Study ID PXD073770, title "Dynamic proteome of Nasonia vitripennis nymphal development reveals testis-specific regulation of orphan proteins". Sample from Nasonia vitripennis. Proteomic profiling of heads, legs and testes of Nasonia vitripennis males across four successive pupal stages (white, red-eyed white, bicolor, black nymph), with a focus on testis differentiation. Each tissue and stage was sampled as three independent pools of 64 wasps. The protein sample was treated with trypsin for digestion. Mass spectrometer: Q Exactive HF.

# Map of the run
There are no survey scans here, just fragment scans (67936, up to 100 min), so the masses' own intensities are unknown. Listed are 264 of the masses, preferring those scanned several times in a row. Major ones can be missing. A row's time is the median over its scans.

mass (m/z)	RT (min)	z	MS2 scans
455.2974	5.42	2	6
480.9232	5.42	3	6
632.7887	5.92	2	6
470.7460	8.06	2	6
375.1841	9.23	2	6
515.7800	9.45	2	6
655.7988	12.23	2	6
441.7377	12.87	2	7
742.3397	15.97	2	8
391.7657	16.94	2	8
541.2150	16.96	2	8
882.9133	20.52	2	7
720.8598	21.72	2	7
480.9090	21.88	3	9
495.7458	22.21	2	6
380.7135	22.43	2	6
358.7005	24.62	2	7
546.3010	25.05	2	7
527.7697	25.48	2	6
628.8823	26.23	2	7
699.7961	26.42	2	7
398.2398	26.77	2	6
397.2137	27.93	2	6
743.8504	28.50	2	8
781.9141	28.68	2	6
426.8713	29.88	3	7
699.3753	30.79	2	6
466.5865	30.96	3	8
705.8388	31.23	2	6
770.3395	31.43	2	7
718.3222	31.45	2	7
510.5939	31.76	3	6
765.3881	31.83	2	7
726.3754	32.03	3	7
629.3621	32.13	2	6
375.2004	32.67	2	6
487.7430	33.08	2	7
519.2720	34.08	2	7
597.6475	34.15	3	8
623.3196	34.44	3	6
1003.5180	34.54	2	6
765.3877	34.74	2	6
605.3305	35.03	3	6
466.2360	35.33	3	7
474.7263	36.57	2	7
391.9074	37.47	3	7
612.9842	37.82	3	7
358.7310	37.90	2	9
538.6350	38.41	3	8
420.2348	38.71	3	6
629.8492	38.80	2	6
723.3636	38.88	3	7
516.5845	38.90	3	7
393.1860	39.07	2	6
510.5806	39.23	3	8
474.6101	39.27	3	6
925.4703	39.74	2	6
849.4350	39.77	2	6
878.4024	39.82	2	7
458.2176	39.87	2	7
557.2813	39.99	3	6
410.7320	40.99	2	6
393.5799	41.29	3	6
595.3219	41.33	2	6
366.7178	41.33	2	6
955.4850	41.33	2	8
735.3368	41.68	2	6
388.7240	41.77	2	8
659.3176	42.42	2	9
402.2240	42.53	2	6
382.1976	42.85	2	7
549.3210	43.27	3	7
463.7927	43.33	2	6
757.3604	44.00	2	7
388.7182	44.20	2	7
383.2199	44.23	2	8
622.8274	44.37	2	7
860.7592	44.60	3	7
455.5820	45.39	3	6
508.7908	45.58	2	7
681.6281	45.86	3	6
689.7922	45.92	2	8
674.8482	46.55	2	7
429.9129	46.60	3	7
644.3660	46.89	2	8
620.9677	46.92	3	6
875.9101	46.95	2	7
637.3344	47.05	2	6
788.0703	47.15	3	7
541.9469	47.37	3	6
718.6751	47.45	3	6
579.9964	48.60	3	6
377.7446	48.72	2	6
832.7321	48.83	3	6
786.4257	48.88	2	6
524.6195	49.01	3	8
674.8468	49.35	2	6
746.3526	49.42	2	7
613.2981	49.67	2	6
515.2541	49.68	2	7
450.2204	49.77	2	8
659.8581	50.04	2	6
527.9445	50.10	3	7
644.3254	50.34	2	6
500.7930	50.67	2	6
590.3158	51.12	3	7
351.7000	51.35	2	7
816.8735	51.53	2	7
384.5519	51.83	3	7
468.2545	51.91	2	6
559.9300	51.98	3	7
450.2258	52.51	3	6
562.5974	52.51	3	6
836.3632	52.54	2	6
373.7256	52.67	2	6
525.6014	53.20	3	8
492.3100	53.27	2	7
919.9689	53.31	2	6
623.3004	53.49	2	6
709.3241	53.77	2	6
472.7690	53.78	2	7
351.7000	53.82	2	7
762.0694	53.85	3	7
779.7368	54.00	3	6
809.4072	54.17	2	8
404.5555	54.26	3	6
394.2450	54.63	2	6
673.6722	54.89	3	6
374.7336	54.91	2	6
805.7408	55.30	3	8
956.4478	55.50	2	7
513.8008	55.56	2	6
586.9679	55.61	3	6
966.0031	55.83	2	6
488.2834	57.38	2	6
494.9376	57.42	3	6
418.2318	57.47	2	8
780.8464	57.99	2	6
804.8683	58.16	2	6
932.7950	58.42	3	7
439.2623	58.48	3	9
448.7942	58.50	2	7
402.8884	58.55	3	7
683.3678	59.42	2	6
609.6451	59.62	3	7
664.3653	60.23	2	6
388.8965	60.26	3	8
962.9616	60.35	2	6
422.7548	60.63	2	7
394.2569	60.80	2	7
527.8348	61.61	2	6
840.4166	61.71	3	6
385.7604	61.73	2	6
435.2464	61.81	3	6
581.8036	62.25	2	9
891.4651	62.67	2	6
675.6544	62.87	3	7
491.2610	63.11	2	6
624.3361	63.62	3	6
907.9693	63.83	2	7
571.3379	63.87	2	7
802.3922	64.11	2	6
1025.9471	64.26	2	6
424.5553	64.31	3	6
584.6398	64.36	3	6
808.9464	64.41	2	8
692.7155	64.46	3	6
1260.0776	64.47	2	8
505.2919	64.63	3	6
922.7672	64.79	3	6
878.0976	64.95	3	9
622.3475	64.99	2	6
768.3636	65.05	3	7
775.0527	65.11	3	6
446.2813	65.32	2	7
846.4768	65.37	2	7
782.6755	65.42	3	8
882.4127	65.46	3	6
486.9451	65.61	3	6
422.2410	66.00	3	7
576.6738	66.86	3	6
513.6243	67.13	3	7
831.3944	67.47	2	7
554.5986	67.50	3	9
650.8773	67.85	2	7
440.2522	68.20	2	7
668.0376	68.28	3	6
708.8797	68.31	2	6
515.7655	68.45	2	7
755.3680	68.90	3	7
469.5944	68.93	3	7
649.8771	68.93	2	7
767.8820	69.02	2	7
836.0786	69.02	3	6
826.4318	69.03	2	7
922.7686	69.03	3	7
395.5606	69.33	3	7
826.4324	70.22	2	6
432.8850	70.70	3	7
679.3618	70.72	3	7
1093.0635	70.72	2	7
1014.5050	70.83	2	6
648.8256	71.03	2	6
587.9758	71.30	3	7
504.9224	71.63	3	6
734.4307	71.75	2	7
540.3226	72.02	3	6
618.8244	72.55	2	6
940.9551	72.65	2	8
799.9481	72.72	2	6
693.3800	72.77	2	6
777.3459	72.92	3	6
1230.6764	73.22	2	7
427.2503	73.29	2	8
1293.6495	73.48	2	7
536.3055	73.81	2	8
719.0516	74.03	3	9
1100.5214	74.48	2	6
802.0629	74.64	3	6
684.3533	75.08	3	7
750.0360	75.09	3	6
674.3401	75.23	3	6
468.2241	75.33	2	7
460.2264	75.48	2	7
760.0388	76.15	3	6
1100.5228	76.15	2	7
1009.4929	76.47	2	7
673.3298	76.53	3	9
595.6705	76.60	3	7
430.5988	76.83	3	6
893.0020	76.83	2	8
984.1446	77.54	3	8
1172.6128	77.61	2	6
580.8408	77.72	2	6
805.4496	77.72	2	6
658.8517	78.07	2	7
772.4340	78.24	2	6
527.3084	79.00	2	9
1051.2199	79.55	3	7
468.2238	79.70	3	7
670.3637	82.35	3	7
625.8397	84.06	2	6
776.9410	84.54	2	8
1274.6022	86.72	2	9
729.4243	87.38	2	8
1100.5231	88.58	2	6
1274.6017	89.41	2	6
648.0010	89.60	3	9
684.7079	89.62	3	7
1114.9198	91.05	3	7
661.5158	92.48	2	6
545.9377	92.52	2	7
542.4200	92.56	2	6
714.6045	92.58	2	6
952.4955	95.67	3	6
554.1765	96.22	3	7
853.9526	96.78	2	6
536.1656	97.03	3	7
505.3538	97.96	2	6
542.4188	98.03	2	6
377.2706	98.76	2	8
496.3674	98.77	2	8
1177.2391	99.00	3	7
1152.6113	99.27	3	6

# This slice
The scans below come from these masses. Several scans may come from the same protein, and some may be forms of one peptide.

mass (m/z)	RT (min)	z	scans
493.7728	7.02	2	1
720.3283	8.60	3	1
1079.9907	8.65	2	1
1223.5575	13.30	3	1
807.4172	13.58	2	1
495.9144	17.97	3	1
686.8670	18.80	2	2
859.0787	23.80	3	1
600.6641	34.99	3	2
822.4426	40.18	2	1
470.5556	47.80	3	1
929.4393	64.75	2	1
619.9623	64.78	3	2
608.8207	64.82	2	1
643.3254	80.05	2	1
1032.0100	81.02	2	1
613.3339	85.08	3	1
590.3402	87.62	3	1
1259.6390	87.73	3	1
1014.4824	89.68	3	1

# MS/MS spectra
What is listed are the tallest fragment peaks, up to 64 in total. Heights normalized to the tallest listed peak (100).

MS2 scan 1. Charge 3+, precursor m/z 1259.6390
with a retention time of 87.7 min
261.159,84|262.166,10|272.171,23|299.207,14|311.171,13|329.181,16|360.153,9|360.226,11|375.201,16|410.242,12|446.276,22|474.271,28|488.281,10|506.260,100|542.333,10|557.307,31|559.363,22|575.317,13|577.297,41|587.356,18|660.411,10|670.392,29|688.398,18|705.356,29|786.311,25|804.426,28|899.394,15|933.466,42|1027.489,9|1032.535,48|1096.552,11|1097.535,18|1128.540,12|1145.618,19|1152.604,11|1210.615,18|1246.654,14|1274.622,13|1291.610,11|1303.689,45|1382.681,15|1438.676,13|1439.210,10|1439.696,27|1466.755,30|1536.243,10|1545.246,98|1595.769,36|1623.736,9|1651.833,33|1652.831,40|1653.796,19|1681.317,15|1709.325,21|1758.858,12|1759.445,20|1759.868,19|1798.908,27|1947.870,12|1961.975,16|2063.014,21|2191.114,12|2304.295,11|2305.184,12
Candidates, best first:
  IFVGGLTPDITDEDIKTYFGQYGTIVEVQAPFDK | 99%
Source protein: RRM domain-containing protein (100119193, A0A7M7H8J1)
Fragment matches:
m/z 261.159: b_2
m/z 329.181: GGLT internal
m/z 360.153: PFD internal
m/z 360.226: b_3
m/z 446.276: a_5
m/z 474.271: b_5
m/z 506.260: y_4
m/z 559.363: a_6
m/z 577.297: y_5
m/z 587.356: b_6
m/z 660.411: a_7
m/z 670.392: b_7-H2O
m/z 688.398: b_7
m/z 705.356: y_6
m/z 804.426: y_7
m/z 933.466: y_8
m/z 1032.535: y_9
m/z 1145.618: y_10
m/z 1152.604: y_20++
m/z 1246.654: y_11
m/z 1274.622: y_22++
m/z 1303.689: y_12
m/z 1382.681: y_24++
m/z 1439.210: y_25++
m/z 1466.755: y_13
m/z 1536.243: y_27-H2O++
m/z 1545.246: y_27++
m/z 1595.769: y_28++
m/z 1651.833: y_15
m/z 1652.831: y_15 13C
m/z 1709.325: y_31++
m/z 1758.858: y_32++
m/z 1798.908: y_16
m/z 1961.975: y_17
m/z 2063.014: y_18
m/z 2191.114: y_19

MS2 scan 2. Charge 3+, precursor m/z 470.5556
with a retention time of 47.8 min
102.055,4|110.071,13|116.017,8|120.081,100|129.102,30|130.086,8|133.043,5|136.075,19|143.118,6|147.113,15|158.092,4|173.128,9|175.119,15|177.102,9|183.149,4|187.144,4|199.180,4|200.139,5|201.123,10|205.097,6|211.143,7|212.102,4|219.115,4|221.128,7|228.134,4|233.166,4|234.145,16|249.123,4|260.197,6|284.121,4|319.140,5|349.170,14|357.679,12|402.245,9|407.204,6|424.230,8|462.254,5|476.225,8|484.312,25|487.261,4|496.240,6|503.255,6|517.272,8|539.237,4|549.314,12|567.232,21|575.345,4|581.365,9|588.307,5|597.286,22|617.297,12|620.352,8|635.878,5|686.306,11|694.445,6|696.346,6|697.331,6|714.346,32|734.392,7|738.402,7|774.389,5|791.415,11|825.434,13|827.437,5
Candidates, best first:
  RSYC[Carbamidomethyl]FVTFDSK | 99%
Source protein: RRM domain-containing protein (100119193, A0A7M7H8J1)
Fragment matches:
m/z 120.081: immonium F
m/z 129.102: y_1-H2O
m/z 130.086: y_1-NH3
m/z 133.043: immonium C(cam)
m/z 136.075: immonium Y
m/z 147.113: y_1
m/z 234.145: y_2
m/z 284.121: b_4++
m/z 349.170: y_3
m/z 407.204: b_3
m/z 496.240: y_4
m/z 539.237: a_4
m/z 567.232: b_4
m/z 597.286: y_5
m/z 696.346: y_6
Probably co-isolated: FGNAFLNR (2+), giving y_1 175.119, b_2 205.097, b_3 319.140, y_3 402.245, y_4 549.314, y_5 620.352, y_6 734.392, y_7 791.415

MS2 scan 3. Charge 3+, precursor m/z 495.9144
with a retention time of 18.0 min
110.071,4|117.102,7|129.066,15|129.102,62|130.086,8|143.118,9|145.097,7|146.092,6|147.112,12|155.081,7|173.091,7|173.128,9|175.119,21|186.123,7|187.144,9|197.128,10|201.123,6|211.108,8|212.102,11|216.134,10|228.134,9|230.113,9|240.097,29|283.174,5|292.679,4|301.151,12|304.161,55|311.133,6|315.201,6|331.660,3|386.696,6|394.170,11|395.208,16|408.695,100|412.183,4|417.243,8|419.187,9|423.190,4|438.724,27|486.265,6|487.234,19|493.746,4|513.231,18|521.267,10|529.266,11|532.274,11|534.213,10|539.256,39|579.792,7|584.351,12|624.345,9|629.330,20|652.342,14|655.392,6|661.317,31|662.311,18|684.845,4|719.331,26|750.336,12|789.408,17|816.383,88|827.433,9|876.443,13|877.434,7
Candidates, best first:
  QQATAGIPGKDDER | 99%
Source protein: RRM domain-containing protein (100119193, A0A7M7H8J1)
Fragment matches:
m/z 129.066: AG internal
m/z 145.097: AT-CO internal
m/z 155.081: PG internal
m/z 173.091: AT internal
m/z 175.119: y_1
m/z 186.123: GK internal
m/z 212.102: TAG-H2O internal
m/z 230.113: TAG internal
m/z 240.097: b_2-NH3
m/z 283.174: PGK internal
m/z 301.151: QAT internal
m/z 304.161: y_2
m/z 311.133: b_3-NH3
m/z 331.660: y_5++
m/z 408.695: y_7++
m/z 412.183: b_4-NH3
m/z 419.187: y_3
m/z 493.746: y_9++
m/z 513.231: PGKDD internal
m/z 529.266: y_10++
m/z 534.213: y_4
m/z 539.256: b_6-H2O
m/z 579.792: y_11++
m/z 652.342: b_7-H2O
m/z 662.311: y_5
m/z 719.331: y_6
m/z 816.383: y_7

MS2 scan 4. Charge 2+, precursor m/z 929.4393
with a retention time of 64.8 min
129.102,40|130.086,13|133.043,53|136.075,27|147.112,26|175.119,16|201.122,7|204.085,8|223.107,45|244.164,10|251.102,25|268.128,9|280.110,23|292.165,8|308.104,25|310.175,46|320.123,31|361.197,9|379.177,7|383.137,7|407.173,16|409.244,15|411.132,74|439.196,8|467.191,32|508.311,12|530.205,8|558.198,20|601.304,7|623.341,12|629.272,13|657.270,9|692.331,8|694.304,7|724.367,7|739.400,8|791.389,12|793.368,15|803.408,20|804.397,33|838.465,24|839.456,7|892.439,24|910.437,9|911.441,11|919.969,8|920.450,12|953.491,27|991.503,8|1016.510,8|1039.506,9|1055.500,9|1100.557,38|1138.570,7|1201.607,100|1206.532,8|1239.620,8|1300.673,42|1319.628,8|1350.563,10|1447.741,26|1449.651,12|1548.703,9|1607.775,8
Candidates, best first:
  SYC[Carbamidomethyl]FVTFDSKDVVYK | 99%
Source protein: RRM domain-containing protein (100119193, A0A7M7H8J1)
Fragment matches:
m/z 129.102: y_1-H2O
m/z 130.086: y_1-NH3
m/z 133.043: immonium C(cam)
m/z 136.075: immonium Y
m/z 147.112: y_1
m/z 201.122: VT internal
m/z 223.107: a_2
m/z 251.102: b_2
m/z 280.110: C[Carbamidomethyl]F-CO internal
m/z 292.165: y_2-H2O
m/z 308.104: C[Carbamidomethyl]F internal
m/z 310.175: y_2
m/z 383.137: a_3
m/z 407.173: C[Carbamidomethyl]FV internal
m/z 409.244: y_3
m/z 411.132: b_3
m/z 508.311: y_4
m/z 530.205: a_4
m/z 558.198: b_4
m/z 601.304: y_10++
m/z 623.341: y_5
m/z 629.272: a_5
m/z 657.270: b_5
m/z 724.367: y_12++
m/z 804.397: y_13++
m/z 838.465: y_7
m/z 953.491: y_8
m/z 1100.557: y_9
m/z 1201.607: y_10
m/z 1300.673: y_11
m/z 1350.563: b_11
m/z 1447.741: y_12
m/z 1548.703: b_13
m/z 1607.775: y_13

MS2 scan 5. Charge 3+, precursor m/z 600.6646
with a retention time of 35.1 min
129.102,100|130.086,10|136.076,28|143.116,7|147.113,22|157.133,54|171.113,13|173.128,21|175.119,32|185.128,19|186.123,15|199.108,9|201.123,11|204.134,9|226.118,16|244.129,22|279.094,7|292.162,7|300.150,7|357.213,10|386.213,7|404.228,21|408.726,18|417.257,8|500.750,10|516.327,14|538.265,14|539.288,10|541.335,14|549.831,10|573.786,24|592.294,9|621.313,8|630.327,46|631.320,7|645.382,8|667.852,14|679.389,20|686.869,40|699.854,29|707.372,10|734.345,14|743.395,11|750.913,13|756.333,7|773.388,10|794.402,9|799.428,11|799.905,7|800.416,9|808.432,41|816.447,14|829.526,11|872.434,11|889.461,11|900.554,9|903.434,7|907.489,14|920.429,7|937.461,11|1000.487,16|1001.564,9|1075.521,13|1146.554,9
Candidates, best first:
  AIDKLLASGDHYVNKR | 99%
Source protein: RRM domain-containing protein (100119193, A0A7M7H8J1)
Fragment matches:
m/z 136.076: immonium Y
m/z 157.133: a_2
m/z 175.119: y_1
m/z 185.128: b_2
m/z 244.129: DK internal
m/z 300.150: b_3
m/z 357.213: IDK internal
m/z 408.726: y_6++
m/z 417.257: y_3
m/z 516.327: y_4
m/z 538.265: y_9++
m/z 539.288: y_14+++
m/z 541.335: b_5
m/z 573.786: y_10++
m/z 621.313: y_11-H2O++
m/z 630.327: y_11++
m/z 679.389: y_5
m/z 686.869: y_12++
m/z 750.913: y_13++
m/z 799.428: y_6-NH3
m/z 799.905: y_14-NH3++
m/z 808.432: y_14++
m/z 816.447: y_6
m/z 1075.521: y_9
m/z 1146.554: y_10

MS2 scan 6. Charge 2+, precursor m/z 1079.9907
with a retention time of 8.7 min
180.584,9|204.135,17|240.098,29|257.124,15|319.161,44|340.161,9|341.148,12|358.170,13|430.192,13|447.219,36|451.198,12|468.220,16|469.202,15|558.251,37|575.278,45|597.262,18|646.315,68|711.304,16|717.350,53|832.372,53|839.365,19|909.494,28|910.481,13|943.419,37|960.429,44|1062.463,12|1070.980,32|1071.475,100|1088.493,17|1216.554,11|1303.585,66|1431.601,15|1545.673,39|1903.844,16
Candidates, best first:
  QQTQQNQSQQQDAAQQDGK | 99%
Source protein: RRM domain-containing protein (100119193, A0A7M7H8J1)
Fragment matches:
m/z 204.135: y_2
m/z 240.098: b_2-NH3
m/z 257.124: b_2
m/z 319.161: y_3
m/z 340.161: b_3-H2O
m/z 341.148: b_3-NH3
m/z 358.170: b_3
m/z 430.192: y_4-NH3
m/z 447.219: y_4
m/z 468.220: b_4-H2O
m/z 469.202: b_4-NH3
m/z 558.251: y_5-NH3
m/z 575.278: y_5
m/z 597.262: b_5-NH3
m/z 646.315: y_6
m/z 711.304: b_6-NH3
m/z 717.350: y_7
m/z 832.372: y_8
m/z 839.365: b_7-NH3
m/z 943.419: b_8
m/z 960.429: y_9
m/z 1070.980: precursor-H2O++
m/z 1071.475: b_9
m/z 1088.493: y_10
m/z 1216.554: y_11
m/z 1303.585: y_12
m/z 1545.673: y_14

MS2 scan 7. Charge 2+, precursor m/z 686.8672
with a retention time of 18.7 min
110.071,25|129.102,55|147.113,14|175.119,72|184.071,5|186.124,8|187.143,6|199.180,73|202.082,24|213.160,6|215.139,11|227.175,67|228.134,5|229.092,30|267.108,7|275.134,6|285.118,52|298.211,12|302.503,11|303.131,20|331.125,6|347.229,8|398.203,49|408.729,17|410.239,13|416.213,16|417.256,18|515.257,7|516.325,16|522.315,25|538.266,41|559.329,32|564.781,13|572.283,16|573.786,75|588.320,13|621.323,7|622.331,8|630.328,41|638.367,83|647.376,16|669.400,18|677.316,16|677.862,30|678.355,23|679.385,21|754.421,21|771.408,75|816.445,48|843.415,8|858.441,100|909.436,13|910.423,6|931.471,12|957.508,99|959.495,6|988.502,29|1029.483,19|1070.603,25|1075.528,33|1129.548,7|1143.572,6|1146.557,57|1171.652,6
Compared with scan 5, the neutral mass is about 427.25 Da lighter. Shared peaks include that scan's y_5, y_6, y_6++, y_9, y_9++, y_10, y_10++ and y_11++.
Candidates, best first:
  LLASGDHYVNKR | 99%
Source protein: RRM domain-containing protein (100119193, A0A7M7H8J1)
Fragment matches:
m/z 110.071: immonium H
m/z 175.119: y_1
m/z 199.180: a_2
m/z 227.175: b_2
m/z 298.211: b_3
m/z 331.125: ASGD internal
m/z 408.729: y_6++
m/z 417.256: y_3
m/z 516.325: y_4
m/z 538.266: y_9++
m/z 564.781: y_10-H2O++
m/z 573.786: y_10++
m/z 621.323: y_11-H2O++
m/z 630.328: y_11++
m/z 677.862: precursor-H2O++
m/z 678.355: precursor-NH3++
m/z 679.385: y_5
m/z 816.445: y_6
m/z 931.471: y_7
m/z 988.502: y_8
m/z 1075.528: y_9
m/z 1129.548: y_10-NH3
m/z 1146.557: y_10

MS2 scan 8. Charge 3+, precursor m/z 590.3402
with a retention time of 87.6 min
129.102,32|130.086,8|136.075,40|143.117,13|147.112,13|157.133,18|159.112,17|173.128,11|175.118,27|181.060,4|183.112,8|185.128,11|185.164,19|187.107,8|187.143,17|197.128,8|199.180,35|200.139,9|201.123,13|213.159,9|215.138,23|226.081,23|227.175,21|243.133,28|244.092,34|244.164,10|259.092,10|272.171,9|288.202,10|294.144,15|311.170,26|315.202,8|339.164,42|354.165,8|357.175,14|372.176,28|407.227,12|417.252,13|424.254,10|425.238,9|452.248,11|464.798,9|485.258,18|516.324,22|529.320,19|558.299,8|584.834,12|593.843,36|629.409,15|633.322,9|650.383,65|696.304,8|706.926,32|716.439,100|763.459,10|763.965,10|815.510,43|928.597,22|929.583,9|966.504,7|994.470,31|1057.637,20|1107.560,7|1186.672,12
Candidates, best first:
  ENLLLEELVSIVNKR | 90%
Source protein: EH domain-binding protein 1 (A0A7M7Q6E3)
Fragment matches:
m/z 159.112: VS-CO internal
m/z 173.128: SI-CO internal
m/z 175.118: y_1
m/z 183.112: SI-H2O internal
m/z 185.164: LV-CO internal
m/z 187.107: VS internal
m/z 199.180: LL-CO internal
m/z 201.123: SI internal
m/z 213.159: LV internal
m/z 215.138: LE-CO internal
m/z 226.081: b_2-H2O
m/z 227.175: LL internal
m/z 243.133: LE internal
m/z 244.092: b_2
m/z 259.092: EE internal
m/z 315.202: y_5++
m/z 339.164: b_3-H2O
m/z 354.165: LEE-H2O internal
m/z 357.175: b_3
m/z 372.176: LEE internal
m/z 417.252: y_3
m/z 452.248: b_4-H2O
m/z 464.798: y_8++
m/z 485.258: LLEE internal
m/z 516.324: y_4
m/z 529.320: y_9++
m/z 584.834: y_10-H2O++
m/z 593.843: y_10++
m/z 629.409: y_5
m/z 650.383: y_11++
m/z 706.926: y_12++
m/z 716.439: y_6
m/z 763.459: y_13++
m/z 763.965: y_13++ 13C
m/z 815.510: y_7
m/z 928.597: y_8
m/z 1057.637: y_9
m/z 1186.672: y_10

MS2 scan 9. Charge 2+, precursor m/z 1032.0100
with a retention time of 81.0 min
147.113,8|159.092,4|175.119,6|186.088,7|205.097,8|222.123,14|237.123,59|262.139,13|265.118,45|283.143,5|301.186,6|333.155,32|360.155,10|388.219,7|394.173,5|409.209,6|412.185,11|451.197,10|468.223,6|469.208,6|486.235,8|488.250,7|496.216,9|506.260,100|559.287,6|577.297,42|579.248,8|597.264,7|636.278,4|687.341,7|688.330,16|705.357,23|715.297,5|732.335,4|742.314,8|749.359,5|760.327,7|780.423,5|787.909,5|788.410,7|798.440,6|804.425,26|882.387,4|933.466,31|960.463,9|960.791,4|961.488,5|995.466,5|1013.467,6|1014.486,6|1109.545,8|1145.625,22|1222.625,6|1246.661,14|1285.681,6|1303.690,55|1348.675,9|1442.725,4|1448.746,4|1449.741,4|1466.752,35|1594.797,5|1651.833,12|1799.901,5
Relative to scan 1, the neutral mass is about 1713.89 Da lighter. The peaks in common include that scan's y_6, y_7, y_8, y_10, y_11, y_12, y_13 and y_15.
Candidates, best first:
  TYFGQYGTIVEVQAPFDK | 99%
Source protein: RRM domain-containing protein (100119193, A0A7M7H8J1)
Fragment matches:
m/z 147.113: y_1
m/z 186.088: GQ internal
m/z 205.097: FG internal
m/z 237.123: a_2
m/z 262.139: y_2
m/z 265.118: b_2
m/z 333.155: FGQ internal
m/z 360.155: PFD internal
m/z 394.173: b_3-H2O
m/z 409.209: y_3
m/z 412.185: b_3
m/z 451.197: b_4-H2O
m/z 469.208: b_4
m/z 488.250: y_4-H2O
m/z 496.216: YFGQ internal
m/z 506.260: y_4
m/z 559.287: y_5-H2O
m/z 577.297: y_5
m/z 597.264: b_5
m/z 687.341: y_6-H2O
m/z 688.330: y_6-NH3
m/z 705.357: y_6
m/z 732.335: a_6
m/z 742.314: b_6-H2O
m/z 760.327: b_6
m/z 804.425: y_7
m/z 933.466: y_8
m/z 1013.467: b_9-H2O
m/z 1145.625: y_10
m/z 1246.661: y_11
m/z 1285.681: y_12-H2O
m/z 1303.690: y_12
m/z 1448.746: y_13-H2O
m/z 1449.741: y_13-H2O 13C
m/z 1466.752: y_13
m/z 1594.797: y_14
m/z 1651.833: y_15

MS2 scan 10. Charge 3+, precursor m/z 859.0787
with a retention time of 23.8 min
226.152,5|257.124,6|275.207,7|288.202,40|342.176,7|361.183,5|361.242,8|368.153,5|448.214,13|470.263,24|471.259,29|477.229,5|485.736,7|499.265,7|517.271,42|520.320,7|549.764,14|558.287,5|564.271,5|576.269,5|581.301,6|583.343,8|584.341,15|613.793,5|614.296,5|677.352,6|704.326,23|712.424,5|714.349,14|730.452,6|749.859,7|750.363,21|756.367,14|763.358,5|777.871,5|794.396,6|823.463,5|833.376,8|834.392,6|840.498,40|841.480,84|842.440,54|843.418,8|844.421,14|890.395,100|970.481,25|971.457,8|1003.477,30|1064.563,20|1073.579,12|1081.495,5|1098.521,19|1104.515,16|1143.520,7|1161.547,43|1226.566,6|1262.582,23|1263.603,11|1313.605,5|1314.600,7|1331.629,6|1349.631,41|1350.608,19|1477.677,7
Candidates, best first:
  KPC[Carbamidomethyl]LSQQQQQSTGTLGEQQSGER | 99%
Source protein: protein kinase C (A0A7M7Q909)
Fragment matches:
m/z 226.152: b_2
m/z 257.124: QQ internal
m/z 361.183: y_3
m/z 448.214: y_4
m/z 477.229: b_8-NH3++
m/z 485.736: b_8++
m/z 499.265: b_4
m/z 549.764: b_9++
m/z 576.269: y_5
m/z 613.793: b_10++
m/z 614.296: b_10++ 13C
m/z 704.326: y_6
m/z 714.349: b_6
m/z 777.871: b_14-H2O++
m/z 833.376: y_7
m/z 834.392: b_15-H2O++
m/z 843.418: b_15++
m/z 890.395: y_8
m/z 970.481: b_8
m/z 1003.477: y_9
m/z 1081.495: b_9-NH3
m/z 1098.521: b_9
m/z 1104.515: y_10
m/z 1143.520: y_11-H2O
m/z 1161.547: y_11
m/z 1226.566: b_10
m/z 1262.582: y_12
m/z 1313.605: b_11
m/z 1314.600: b_11 13C
m/z 1331.629: y_13-H2O
m/z 1349.631: y_13
m/z 1477.677: y_14

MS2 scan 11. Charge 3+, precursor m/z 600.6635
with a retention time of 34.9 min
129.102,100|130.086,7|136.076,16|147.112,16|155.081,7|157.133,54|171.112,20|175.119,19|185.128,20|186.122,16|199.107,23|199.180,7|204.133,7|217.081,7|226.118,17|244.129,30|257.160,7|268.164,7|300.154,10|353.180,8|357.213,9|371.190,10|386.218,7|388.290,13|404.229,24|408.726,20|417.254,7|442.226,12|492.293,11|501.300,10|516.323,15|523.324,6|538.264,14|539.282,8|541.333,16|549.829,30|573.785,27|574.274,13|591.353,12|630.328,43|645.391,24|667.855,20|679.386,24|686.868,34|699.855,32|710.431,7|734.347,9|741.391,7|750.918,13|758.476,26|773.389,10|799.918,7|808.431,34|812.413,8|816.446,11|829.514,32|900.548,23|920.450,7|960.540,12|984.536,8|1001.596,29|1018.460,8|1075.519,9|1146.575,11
Same precursor as scan 5 and at about the same time. Recurring here: that scan's y_9, y_9++, y_10, y_10++, y_11++, y_12++, y_13++ and y_14++.
Candidates, best first:
  AIDKLLASGDHYVNKR | 99%
Source protein: RRM domain-containing protein (100119193, A0A7M7H8J1)
Fragment matches:
m/z 136.076: immonium Y
m/z 157.133: a_2
m/z 175.119: y_1
m/z 185.128: b_2
m/z 300.154: b_3
m/z 357.213: IDK internal
m/z 408.726: y_6++
m/z 417.254: y_3
m/z 516.323: y_4
m/z 523.324: b_5-H2O
m/z 538.264: y_9++
m/z 541.333: b_5
m/z 573.785: y_10++
m/z 630.328: y_11++
m/z 679.386: y_5
m/z 686.868: y_12++
m/z 750.918: y_13++
m/z 799.918: y_14-NH3++
m/z 808.431: y_14++
m/z 816.446: y_6
m/z 984.536: b_10
m/z 1075.519: y_9
m/z 1146.575: y_10

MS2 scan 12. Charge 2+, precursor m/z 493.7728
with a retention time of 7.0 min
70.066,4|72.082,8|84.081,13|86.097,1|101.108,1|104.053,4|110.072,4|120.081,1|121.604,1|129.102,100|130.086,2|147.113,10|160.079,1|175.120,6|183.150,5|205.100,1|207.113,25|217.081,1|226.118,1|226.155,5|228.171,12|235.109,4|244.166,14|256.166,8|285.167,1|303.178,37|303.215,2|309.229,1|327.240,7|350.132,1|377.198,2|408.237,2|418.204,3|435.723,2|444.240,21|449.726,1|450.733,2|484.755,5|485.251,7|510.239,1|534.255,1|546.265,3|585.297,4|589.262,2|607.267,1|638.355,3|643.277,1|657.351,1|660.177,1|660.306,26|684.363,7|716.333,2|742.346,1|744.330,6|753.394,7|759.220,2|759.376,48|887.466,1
Candidates, best first:
  VKVNQDQR | 99%
Source protein: RRM domain-containing protein (100119193, A0A7M7H8J1)
Fragment matches:
m/z 72.082: immonium V
m/z 84.081: immonium K-NH3
m/z 101.108: immonium K
m/z 175.120: y_1
m/z 228.171: b_2
m/z 285.167: y_2-H2O
m/z 303.178: y_2
m/z 309.229: b_3-H2O
m/z 327.240: b_3
m/z 418.204: y_3
m/z 435.723: y_7-NH3++
m/z 444.240: y_7++
m/z 546.265: y_4
m/z 643.277: y_5-NH3
m/z 660.306: y_5
m/z 684.363: b_6
m/z 742.346: y_6-NH3
m/z 759.376: y_6
m/z 887.466: y_7

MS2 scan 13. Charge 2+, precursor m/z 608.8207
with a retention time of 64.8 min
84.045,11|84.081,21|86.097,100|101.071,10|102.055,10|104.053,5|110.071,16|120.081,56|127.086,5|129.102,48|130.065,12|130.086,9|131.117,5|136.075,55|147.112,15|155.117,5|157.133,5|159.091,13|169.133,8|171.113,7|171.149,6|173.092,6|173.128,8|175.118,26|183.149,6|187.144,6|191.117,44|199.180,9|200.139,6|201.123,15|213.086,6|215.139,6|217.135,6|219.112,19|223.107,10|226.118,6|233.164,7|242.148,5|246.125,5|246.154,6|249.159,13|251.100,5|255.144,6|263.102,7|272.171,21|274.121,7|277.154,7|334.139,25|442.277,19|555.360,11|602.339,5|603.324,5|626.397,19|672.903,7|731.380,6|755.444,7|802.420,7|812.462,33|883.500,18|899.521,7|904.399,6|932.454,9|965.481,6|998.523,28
Candidates, best first:
  AFDAGEALGIPR | 99%
Source protein: EH domain-binding protein 1 (A0A7M7Q6E3)
Fragment matches:
m/z 84.045: immonium E-H2O
m/z 86.097: immonium L/I
m/z 102.055: immonium E
m/z 120.081: immonium F
m/z 171.113: LG internal
m/z 175.118: y_1
m/z 191.117: a_2
m/z 219.112: b_2
m/z 242.148: ALG internal
m/z 255.144: y_2-NH3
m/z 263.102: FD internal
m/z 272.171: y_2
m/z 334.139: b_3
m/z 442.277: y_4
m/z 555.360: y_5
m/z 626.397: y_6
m/z 755.444: y_7
m/z 812.462: y_8
m/z 883.500: y_9
m/z 998.523: y_10
Probably co-isolated: YSYAEWLQR (2+), giving b_2 251.100, y_4 602.339, y_5 731.380, y_6 802.420, y_7 965.481

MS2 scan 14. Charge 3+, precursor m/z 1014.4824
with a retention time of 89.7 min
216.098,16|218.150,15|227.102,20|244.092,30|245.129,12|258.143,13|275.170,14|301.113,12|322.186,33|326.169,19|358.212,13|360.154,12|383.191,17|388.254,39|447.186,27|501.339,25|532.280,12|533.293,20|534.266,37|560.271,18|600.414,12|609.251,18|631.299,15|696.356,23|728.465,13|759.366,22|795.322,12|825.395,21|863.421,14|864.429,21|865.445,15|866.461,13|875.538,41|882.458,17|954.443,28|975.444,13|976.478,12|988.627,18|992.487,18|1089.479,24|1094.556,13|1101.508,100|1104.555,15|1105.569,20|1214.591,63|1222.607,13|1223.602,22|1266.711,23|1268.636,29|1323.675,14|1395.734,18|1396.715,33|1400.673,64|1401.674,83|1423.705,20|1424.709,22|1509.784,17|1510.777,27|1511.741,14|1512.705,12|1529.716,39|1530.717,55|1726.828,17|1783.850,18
Candidates, best first:
  SPFDIAGASENPDQN[Deamidated]TEDYLFQVILQK via the M+1 peak | 65%
  SPFDIAGASENPDQ[Deamidated]NTEDYLFQVILQK via the M+1 peak | 20%
Source protein: protein kinase C (A0A7M7Q909)
Fragment matches for the first candidate:
m/z 216.098: GAS internal
m/z 258.143: y_2-NH3
m/z 275.170: y_2
m/z 360.154: PFD internal
m/z 388.254: y_3
m/z 447.186: b_4
m/z 501.339: y_4
m/z 560.271: b_5
m/z 600.414: y_5
m/z 631.299: b_6
m/z 728.465: y_6
m/z 759.366: b_8
m/z 875.538: y_7
m/z 975.444: b_10
m/z 976.478: y_16++
m/z 988.627: y_8
m/z 1089.479: b_11
m/z 1266.711: y_10
m/z 1395.734: y_11

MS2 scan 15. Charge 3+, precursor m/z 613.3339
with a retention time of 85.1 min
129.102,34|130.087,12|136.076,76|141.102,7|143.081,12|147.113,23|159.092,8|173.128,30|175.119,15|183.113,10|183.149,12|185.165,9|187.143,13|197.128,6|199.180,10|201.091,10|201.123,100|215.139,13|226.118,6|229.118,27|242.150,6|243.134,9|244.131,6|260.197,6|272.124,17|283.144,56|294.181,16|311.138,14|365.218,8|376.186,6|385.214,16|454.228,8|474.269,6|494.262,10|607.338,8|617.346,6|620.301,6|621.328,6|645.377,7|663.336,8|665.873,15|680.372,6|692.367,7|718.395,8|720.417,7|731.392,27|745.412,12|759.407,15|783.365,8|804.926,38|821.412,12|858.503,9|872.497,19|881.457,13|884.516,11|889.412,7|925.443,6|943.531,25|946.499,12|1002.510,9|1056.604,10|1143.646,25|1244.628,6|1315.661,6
Candidates, best first:
  FYAAEISLALNFLHTK | 99%
Source protein: protein kinase C (A0A7M7Q909)
Fragment matches:
m/z 129.102: y_1-H2O
m/z 130.087: y_1-NH3
m/z 136.076: immonium Y
m/z 147.113: y_1
m/z 272.124: AAE internal
m/z 283.144: a_2
m/z 311.138: b_2
m/z 385.214: y_3
m/z 607.338: precursor-H2O+++
m/z 645.377: y_5
m/z 759.407: y_6
m/z 872.497: y_7
m/z 943.531: y_8
m/z 1056.604: y_9
m/z 1143.646: y_10

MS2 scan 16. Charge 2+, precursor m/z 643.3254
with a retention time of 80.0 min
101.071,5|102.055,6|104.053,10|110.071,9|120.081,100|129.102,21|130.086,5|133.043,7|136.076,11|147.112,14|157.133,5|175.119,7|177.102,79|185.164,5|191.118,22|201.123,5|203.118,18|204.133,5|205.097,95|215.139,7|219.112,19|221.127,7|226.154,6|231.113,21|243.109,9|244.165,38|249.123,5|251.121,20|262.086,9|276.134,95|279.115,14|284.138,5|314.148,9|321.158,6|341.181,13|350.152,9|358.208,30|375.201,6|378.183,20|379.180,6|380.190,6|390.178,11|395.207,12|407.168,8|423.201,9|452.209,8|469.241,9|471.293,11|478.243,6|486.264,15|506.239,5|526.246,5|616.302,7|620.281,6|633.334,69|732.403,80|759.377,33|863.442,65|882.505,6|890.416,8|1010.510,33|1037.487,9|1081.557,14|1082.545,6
Candidates, best first:
  GFAFMVFQNPK | 99%
Source protein: RRM domain-containing protein (100119193, A0A7M7H8J1)
Fragment matches:
m/z 101.071: immonium Q
m/z 104.053: immonium M
m/z 120.081: immonium F
m/z 129.102: y_1-H2O
m/z 130.086: y_1-NH3
m/z 147.112: y_1
m/z 177.102: a_2
m/z 191.118: FA-CO internal
m/z 205.097: b_2
m/z 219.112: FA internal
m/z 226.154: y_2-H2O
m/z 231.113: MV internal
m/z 243.109: QN internal
m/z 244.165: y_2
m/z 251.121: FM-CO internal
m/z 276.134: b_3
m/z 279.115: FM internal
m/z 341.181: y_3-NH3
m/z 350.152: AFM internal
m/z 358.208: y_3
m/z 375.201: VFQ internal
m/z 378.183: FMV internal
m/z 390.178: FQN internal
m/z 395.207: a_4
m/z 423.201: b_4
m/z 469.241: y_4-NH3
m/z 486.264: y_4
m/z 506.239: MVFQ internal
m/z 616.302: y_5-NH3
m/z 633.334: y_5
m/z 732.403: y_6
m/z 863.442: y_7
m/z 1010.510: y_8
m/z 1081.557: y_9

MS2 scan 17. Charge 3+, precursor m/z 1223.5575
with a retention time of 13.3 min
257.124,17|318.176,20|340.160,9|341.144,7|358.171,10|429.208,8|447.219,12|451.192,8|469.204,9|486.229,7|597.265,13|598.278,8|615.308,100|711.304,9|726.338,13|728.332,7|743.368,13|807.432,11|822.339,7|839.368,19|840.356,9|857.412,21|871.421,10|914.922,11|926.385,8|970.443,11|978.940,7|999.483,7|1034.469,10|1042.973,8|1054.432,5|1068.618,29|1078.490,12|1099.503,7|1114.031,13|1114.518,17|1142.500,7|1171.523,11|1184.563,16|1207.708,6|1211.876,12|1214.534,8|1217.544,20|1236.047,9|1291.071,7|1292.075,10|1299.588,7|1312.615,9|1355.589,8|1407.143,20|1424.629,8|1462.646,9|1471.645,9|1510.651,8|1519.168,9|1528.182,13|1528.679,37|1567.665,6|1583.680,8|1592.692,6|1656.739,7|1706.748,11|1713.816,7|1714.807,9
Relative to scan 6, this peptide measures about 1509.68 Da heavier. Recurring here: that scan's b_2 and b_3. Moved by the same mass: scan 6's y_2 to 1713.816 (y_16 here).
Candidates, best first:
  QQTQQNQSQQQDAAQQDGKSEQGQQQQPAEGNK | 99%
Source protein: RRM domain-containing protein (100119193, A0A7M7H8J1)
Fragment matches:
m/z 257.124: b_2
m/z 318.176: y_3
m/z 340.160: b_3-H2O
m/z 341.144: b_3-NH3
m/z 358.171: b_3
m/z 429.208: y_4-H2O
m/z 447.219: y_4
m/z 469.204: b_4-NH3
m/z 486.229: b_4
m/z 597.265: b_5-NH3
m/z 598.278: y_6-NH3
m/z 615.308: y_6
m/z 711.304: b_6-NH3
m/z 726.338: y_7-NH3
m/z 728.332: b_6
m/z 743.368: y_7
m/z 839.368: b_7-NH3
m/z 857.412: y_16++
m/z 871.421: y_8
m/z 914.922: y_17++
m/z 926.385: b_8-NH3
m/z 970.443: y_18-NH3++
m/z 978.940: y_18++
m/z 999.483: y_9
m/z 1034.469: y_19-NH3++
m/z 1042.973: y_19++
m/z 1078.490: y_20++
m/z 1114.031: y_21++
m/z 1171.523: y_22++
m/z 1184.563: y_11
m/z 1217.544: precursor-H2O+++
m/z 1291.071: y_24-NH3++
m/z 1299.588: y_24++
m/z 1312.615: y_12
m/z 1407.143: y_26++
m/z 1424.629: b_12-H2O
m/z 1462.646: y_27-NH3++
m/z 1519.168: b_27-NH3++
m/z 1528.182: y_28++
m/z 1528.679: y_14
m/z 1567.665: b_14-NH3
m/z 1583.680: y_29-NH3++
m/z 1706.748: y_31++
m/z 1713.816: y_16
m/z 1714.807: y_16 13C

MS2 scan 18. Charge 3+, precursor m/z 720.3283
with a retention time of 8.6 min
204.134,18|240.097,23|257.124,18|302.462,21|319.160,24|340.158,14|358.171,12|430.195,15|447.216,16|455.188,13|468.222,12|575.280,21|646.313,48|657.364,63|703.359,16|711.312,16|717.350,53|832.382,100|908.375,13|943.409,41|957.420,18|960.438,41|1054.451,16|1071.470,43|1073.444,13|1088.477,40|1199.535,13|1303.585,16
The same neutral mass as scan 6, in a different charge state and at about the same time. Recurring here: scan 6's y_4, y_5, y_6, y_7, y_8, y_9, y_10 and y_12.
Candidates, best first:
  QQTQQNQSQQQDAAQQDGK | 99%
Source protein: RRM domain-containing protein (100119193, A0A7M7H8J1)
Fragment matches:
m/z 204.134: y_2
m/z 240.097: b_2-NH3
m/z 257.124: b_2
m/z 319.160: y_3
m/z 340.158: b_3-H2O
m/z 358.171: b_3
m/z 430.195: y_4-NH3
m/z 447.216: y_4
m/z 468.222: b_4-H2O
m/z 575.280: y_5
m/z 646.313: y_6
m/z 711.312: b_6-NH3
m/z 717.350: y_7
m/z 832.382: y_8
m/z 943.409: b_8
m/z 960.438: y_9
m/z 1054.451: b_9-NH3
m/z 1071.470: b_9
m/z 1088.477: y_10
m/z 1199.535: b_10
m/z 1303.585: y_12

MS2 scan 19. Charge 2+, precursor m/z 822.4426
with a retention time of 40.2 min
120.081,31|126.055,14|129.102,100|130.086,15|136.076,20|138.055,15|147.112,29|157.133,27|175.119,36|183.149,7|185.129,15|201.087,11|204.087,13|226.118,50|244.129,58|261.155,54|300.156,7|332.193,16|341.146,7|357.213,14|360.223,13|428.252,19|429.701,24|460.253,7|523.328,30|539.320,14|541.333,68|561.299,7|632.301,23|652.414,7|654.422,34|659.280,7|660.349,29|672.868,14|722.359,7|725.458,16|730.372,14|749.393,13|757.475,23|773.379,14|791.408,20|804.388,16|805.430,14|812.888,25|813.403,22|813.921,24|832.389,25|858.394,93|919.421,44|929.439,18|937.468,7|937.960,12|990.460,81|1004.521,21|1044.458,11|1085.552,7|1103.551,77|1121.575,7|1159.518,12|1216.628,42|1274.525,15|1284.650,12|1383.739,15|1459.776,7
Compared with scan 11, the neutral mass is about 156.10 Da lighter. Recurring here: scan 11's b_2, b_3 and b_5. Shifted by that mass: that scan's y_3 to 261.155 (y_2 here), y_4 to 360.223 (y_3 here), y_6 to 660.349 (y_5 here), y_9 to 919.421 (y_8 here), y_10 to 990.460 (y_9 here).
Candidates, best first:
  AIDKLLASGDHYVNK | 99%
Source protein: RRM domain-containing protein (100119193, A0A7M7H8J1)
Fragment matches:
m/z 129.102: y_1-H2O
m/z 130.086: y_1-NH3
m/z 136.076: immonium Y
m/z 147.112: y_1
m/z 157.133: a_2
m/z 185.129: b_2
m/z 244.129: y_2-NH3
m/z 261.155: y_2
m/z 300.156: b_3
m/z 357.213: IDK internal
m/z 360.223: y_3
m/z 428.252: b_4
m/z 523.328: b_5-H2O
m/z 541.333: b_5
m/z 561.299: b_11++
m/z 654.422: b_6
m/z 660.349: y_5
m/z 672.868: y_12++
m/z 725.458: b_7
m/z 730.372: y_13++
m/z 749.393: b_14++
m/z 813.921: precursor-NH3++
m/z 832.389: y_7
m/z 919.421: y_8
m/z 990.460: y_9
m/z 1085.552: y_10-H2O
m/z 1103.551: y_10
m/z 1121.575: b_11
m/z 1216.628: y_11
m/z 1284.650: b_12
m/z 1383.739: b_13
m/z 1459.776: y_13

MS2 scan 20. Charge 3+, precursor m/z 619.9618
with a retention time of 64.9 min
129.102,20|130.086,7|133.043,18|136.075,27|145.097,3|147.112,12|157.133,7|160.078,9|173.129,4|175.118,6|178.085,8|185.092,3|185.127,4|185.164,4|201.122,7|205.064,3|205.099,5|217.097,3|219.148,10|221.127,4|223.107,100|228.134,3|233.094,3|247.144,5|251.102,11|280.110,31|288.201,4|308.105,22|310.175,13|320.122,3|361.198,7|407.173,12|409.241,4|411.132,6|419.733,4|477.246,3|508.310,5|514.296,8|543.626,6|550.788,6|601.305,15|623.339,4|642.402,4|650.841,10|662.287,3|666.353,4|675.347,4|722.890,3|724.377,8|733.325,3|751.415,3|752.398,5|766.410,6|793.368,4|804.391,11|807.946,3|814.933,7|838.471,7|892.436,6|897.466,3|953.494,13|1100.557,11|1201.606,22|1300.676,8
Same neutral mass as scan 4, at another charge and at about the same time. Shared peaks include scan 4's y_7, y_8, y_9, y_10, y_10++, y_11, y_12++ and y_13++.
Candidates, best first:
  SYC[Carbamidomethyl]FVTFDSKDVVYK | 99%
Source protein: RRM domain-containing protein (100119193, A0A7M7H8J1)
Fragment matches:
m/z 129.102: y_1-H2O
m/z 130.086: y_1-NH3
m/z 133.043: immonium C(cam)
m/z 136.075: immonium Y
m/z 147.112: y_1
m/z 173.129: VT-CO internal
m/z 201.122: VT internal
m/z 219.148: FV-CO internal
m/z 223.107: a_2
m/z 233.094: b_2-H2O
m/z 247.144: FV internal
m/z 251.102: b_2
m/z 280.110: C[Carbamidomethyl]F-CO internal
m/z 308.105: C[Carbamidomethyl]F internal
m/z 310.175: y_2
m/z 407.173: C[Carbamidomethyl]FV internal
m/z 409.241: y_3
m/z 411.132: b_3
m/z 419.733: y_7++
m/z 477.246: y_8++
m/z 508.310: y_4
m/z 550.788: y_9++
m/z 601.305: y_10++
m/z 623.339: y_5
m/z 650.841: y_11++
m/z 724.377: y_12++
m/z 804.391: y_13++
m/z 838.471: y_7
m/z 953.494: y_8
m/z 1100.557: y_9
m/z 1201.606: y_10
m/z 1300.676: y_11

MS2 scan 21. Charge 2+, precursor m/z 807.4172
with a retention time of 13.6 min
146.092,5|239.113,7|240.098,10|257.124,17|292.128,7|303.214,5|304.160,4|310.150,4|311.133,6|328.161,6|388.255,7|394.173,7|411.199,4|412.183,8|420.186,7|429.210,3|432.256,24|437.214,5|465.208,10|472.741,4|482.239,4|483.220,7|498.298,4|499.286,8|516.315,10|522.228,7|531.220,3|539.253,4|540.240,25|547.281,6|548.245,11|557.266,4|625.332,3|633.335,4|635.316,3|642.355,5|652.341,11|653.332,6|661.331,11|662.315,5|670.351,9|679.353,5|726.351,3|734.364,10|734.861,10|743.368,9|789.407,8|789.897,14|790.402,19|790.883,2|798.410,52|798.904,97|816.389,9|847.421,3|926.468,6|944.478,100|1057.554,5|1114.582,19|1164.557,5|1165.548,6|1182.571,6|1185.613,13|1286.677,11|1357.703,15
Relative to scan 3, this peptide measures about 128.10 Da heavier. Shifted by that mass: scan 3's y_1 to 303.214 (y_2 here), y_2 to 432.256 (y_3 here), y_3 to 547.281 (y_4 here), y_4 to 662.315 (y_5 here), y_5 to 790.402 (y_6 here).
Candidates, best first:
  QQATAGIPGKDDERK | 99%
Source protein: RRM domain-containing protein (100119193, A0A7M7H8J1)
Fragment matches:
m/z 239.113: b_2-H2O
m/z 240.098: b_2-NH3
m/z 257.124: b_2
m/z 303.214: y_2
m/z 310.150: b_3-H2O
m/z 311.133: b_3-NH3
m/z 328.161: b_3
m/z 411.199: b_4-H2O
m/z 412.183: b_4-NH3
m/z 429.210: b_4
m/z 432.256: y_3
m/z 472.741: y_8++
m/z 482.239: b_5-H2O
m/z 483.220: b_5-NH3
m/z 539.253: b_6-H2O
m/z 540.240: b_6-NH3
m/z 547.281: y_4
m/z 557.266: b_6
m/z 635.316: y_12-NH3++
m/z 642.355: a_7
m/z 652.341: b_7-H2O
m/z 653.332: b_7-NH3
m/z 662.315: y_5
m/z 670.351: b_7
m/z 679.353: y_13++
m/z 734.364: b_14++
m/z 734.861: y_14-NH3++
m/z 790.402: y_6
m/z 798.410: precursor-H2O++
m/z 798.904: precursor-NH3++
m/z 847.421: y_7
m/z 926.468: y_8-H2O
m/z 944.478: y_8
m/z 1057.554: y_9
m/z 1114.582: y_10
m/z 1164.557: b_12-H2O
m/z 1165.548: b_12-NH3
m/z 1182.571: b_12
m/z 1185.613: y_11
m/z 1286.677: y_12
m/z 1357.703: y_13

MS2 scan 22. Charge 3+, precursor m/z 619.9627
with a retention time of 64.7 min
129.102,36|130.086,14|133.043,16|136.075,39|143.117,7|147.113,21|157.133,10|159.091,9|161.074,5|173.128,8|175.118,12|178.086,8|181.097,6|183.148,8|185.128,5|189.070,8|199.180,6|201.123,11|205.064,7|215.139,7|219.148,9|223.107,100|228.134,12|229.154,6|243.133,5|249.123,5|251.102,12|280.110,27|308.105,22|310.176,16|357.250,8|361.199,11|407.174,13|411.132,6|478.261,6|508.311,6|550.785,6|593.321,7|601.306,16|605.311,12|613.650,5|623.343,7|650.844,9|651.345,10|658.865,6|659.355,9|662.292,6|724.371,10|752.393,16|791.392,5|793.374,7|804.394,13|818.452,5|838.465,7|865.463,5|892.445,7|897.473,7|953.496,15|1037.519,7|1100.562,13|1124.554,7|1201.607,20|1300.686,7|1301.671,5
Same neutral mass as scan 4, in a different charge state and at about the same time. The peaks in common include that scan's y_7, y_8, y_9, y_10, y_10++, y_11, y_12++ and y_13++.
Candidates, best first:
  SYC[Carbamidomethyl]FVTFDSKDVVYK | 99%
Source protein: RRM domain-containing protein (100119193, A0A7M7H8J1)
Fragment matches:
m/z 129.102: y_1-H2O
m/z 130.086: y_1-NH3
m/z 133.043: immonium C(cam)
m/z 136.075: immonium Y
m/z 147.113: y_1
m/z 173.128: VT-CO internal
m/z 201.123: VT internal
m/z 223.107: a_2
m/z 249.123: TF internal
m/z 251.102: b_2
m/z 280.110: C[Carbamidomethyl]F-CO internal
m/z 308.105: C[Carbamidomethyl]F internal
m/z 310.176: y_2
m/z 407.174: C[Carbamidomethyl]FV internal
m/z 411.132: b_3
m/z 508.311: y_4
m/z 550.785: y_9++
m/z 601.306: y_10++
m/z 623.343: y_5
m/z 650.844: y_11++
m/z 651.345: y_11++ 13C
m/z 724.371: y_12++
m/z 804.394: y_13++
m/z 838.465: y_7
m/z 953.496: y_8
m/z 1100.562: y_9
m/z 1201.607: y_10
m/z 1300.686: y_11

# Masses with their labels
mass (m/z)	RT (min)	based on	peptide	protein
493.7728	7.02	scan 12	VKVNQDQR	RRM domain-containing protein (A0A7M7H8J1)
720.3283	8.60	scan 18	QQTQQNQSQQQDAAQQDGK	RRM domain-containing protein (A0A7M7H8J1)
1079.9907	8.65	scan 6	QQTQQNQSQQQDAAQQDGK	RRM domain-containing protein (A0A7M7H8J1)
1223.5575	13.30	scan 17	QQTQQNQSQQQDAAQQDGKSEQGQQQQPAEGNK	RRM domain-containing protein (A0A7M7H8J1)
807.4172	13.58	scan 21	QQATAGIPGKDDERK	RRM domain-containing protein (A0A7M7H8J1)
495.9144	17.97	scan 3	QQATAGIPGKDDER	RRM domain-containing protein (A0A7M7H8J1)
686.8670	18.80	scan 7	LLASGDHYVNKR	RRM domain-containing protein (A0A7M7H8J1)
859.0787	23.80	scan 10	KPC[Carbamidomethyl]LSQQQQQSTGTLGEQQSGER	protein kinase C (A0A7M7Q909)
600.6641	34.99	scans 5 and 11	AIDKLLASGDHYVNKR	RRM domain-containing protein (A0A7M7H8J1)
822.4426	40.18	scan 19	AIDKLLASGDHYVNK	RRM domain-containing protein (A0A7M7H8J1)
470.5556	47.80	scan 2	RSYC[Carbamidomethyl]FVTFDSK	RRM domain-containing protein (A0A7M7H8J1)
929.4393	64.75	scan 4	SYC[Carbamidomethyl]FVTFDSKDVVYK	RRM domain-containing protein (A0A7M7H8J1)
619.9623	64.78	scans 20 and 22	SYC[Carbamidomethyl]FVTFDSKDVVYK	RRM domain-containing protein (A0A7M7H8J1)
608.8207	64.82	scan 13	AFDAGEALGIPR	EH domain-binding protein 1 (A0A7M7Q6E3)
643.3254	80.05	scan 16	GFAFMVFQNPK	RRM domain-containing protein (A0A7M7H8J1)
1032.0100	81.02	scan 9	TYFGQYGTIVEVQAPFDK	RRM domain-containing protein (A0A7M7H8J1)
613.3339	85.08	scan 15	FYAAEISLALNFLHTK	protein kinase C (A0A7M7Q909)
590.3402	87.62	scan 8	ENLLLEELVSIVNKR	EH domain-binding protein 1 (A0A7M7Q6E3)
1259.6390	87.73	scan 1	IFVGGLTPDITDEDIKTYFGQYGTIVEVQAPFDK	RRM domain-containing protein (A0A7M7H8J1)
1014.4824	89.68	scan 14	SPFDIAGASENPDQN[Deamidated]TEDYLFQVILQK via the M+1 peak (uncertain)	protein kinase C (A0A7M7Q909)

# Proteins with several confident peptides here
- Scans 1, 2, 3, 4, 5, 6, 7, 9, 11, 12, 16, 17, 18, 19, 20, 21 and 22: 13 peptides of RRM domain-containing protein (100119193, A0A7M7H8J1). These scans cover residues 109-156, 197-223, 239-272, 278-293 and 312-319 of its 392 residues.
- Scans 8 and 13: 2 peptides of EH domain-binding protein 1 (A0A7M7Q6E3). These scans cover residues 377-388 and 916-930 of its 969 residues.
- Scans 10, 14 and 15: 3 peptides of protein kinase C (A0A7M7Q909). These scans cover residues 392-414, 587-602 and 681-707 of its 827 residues.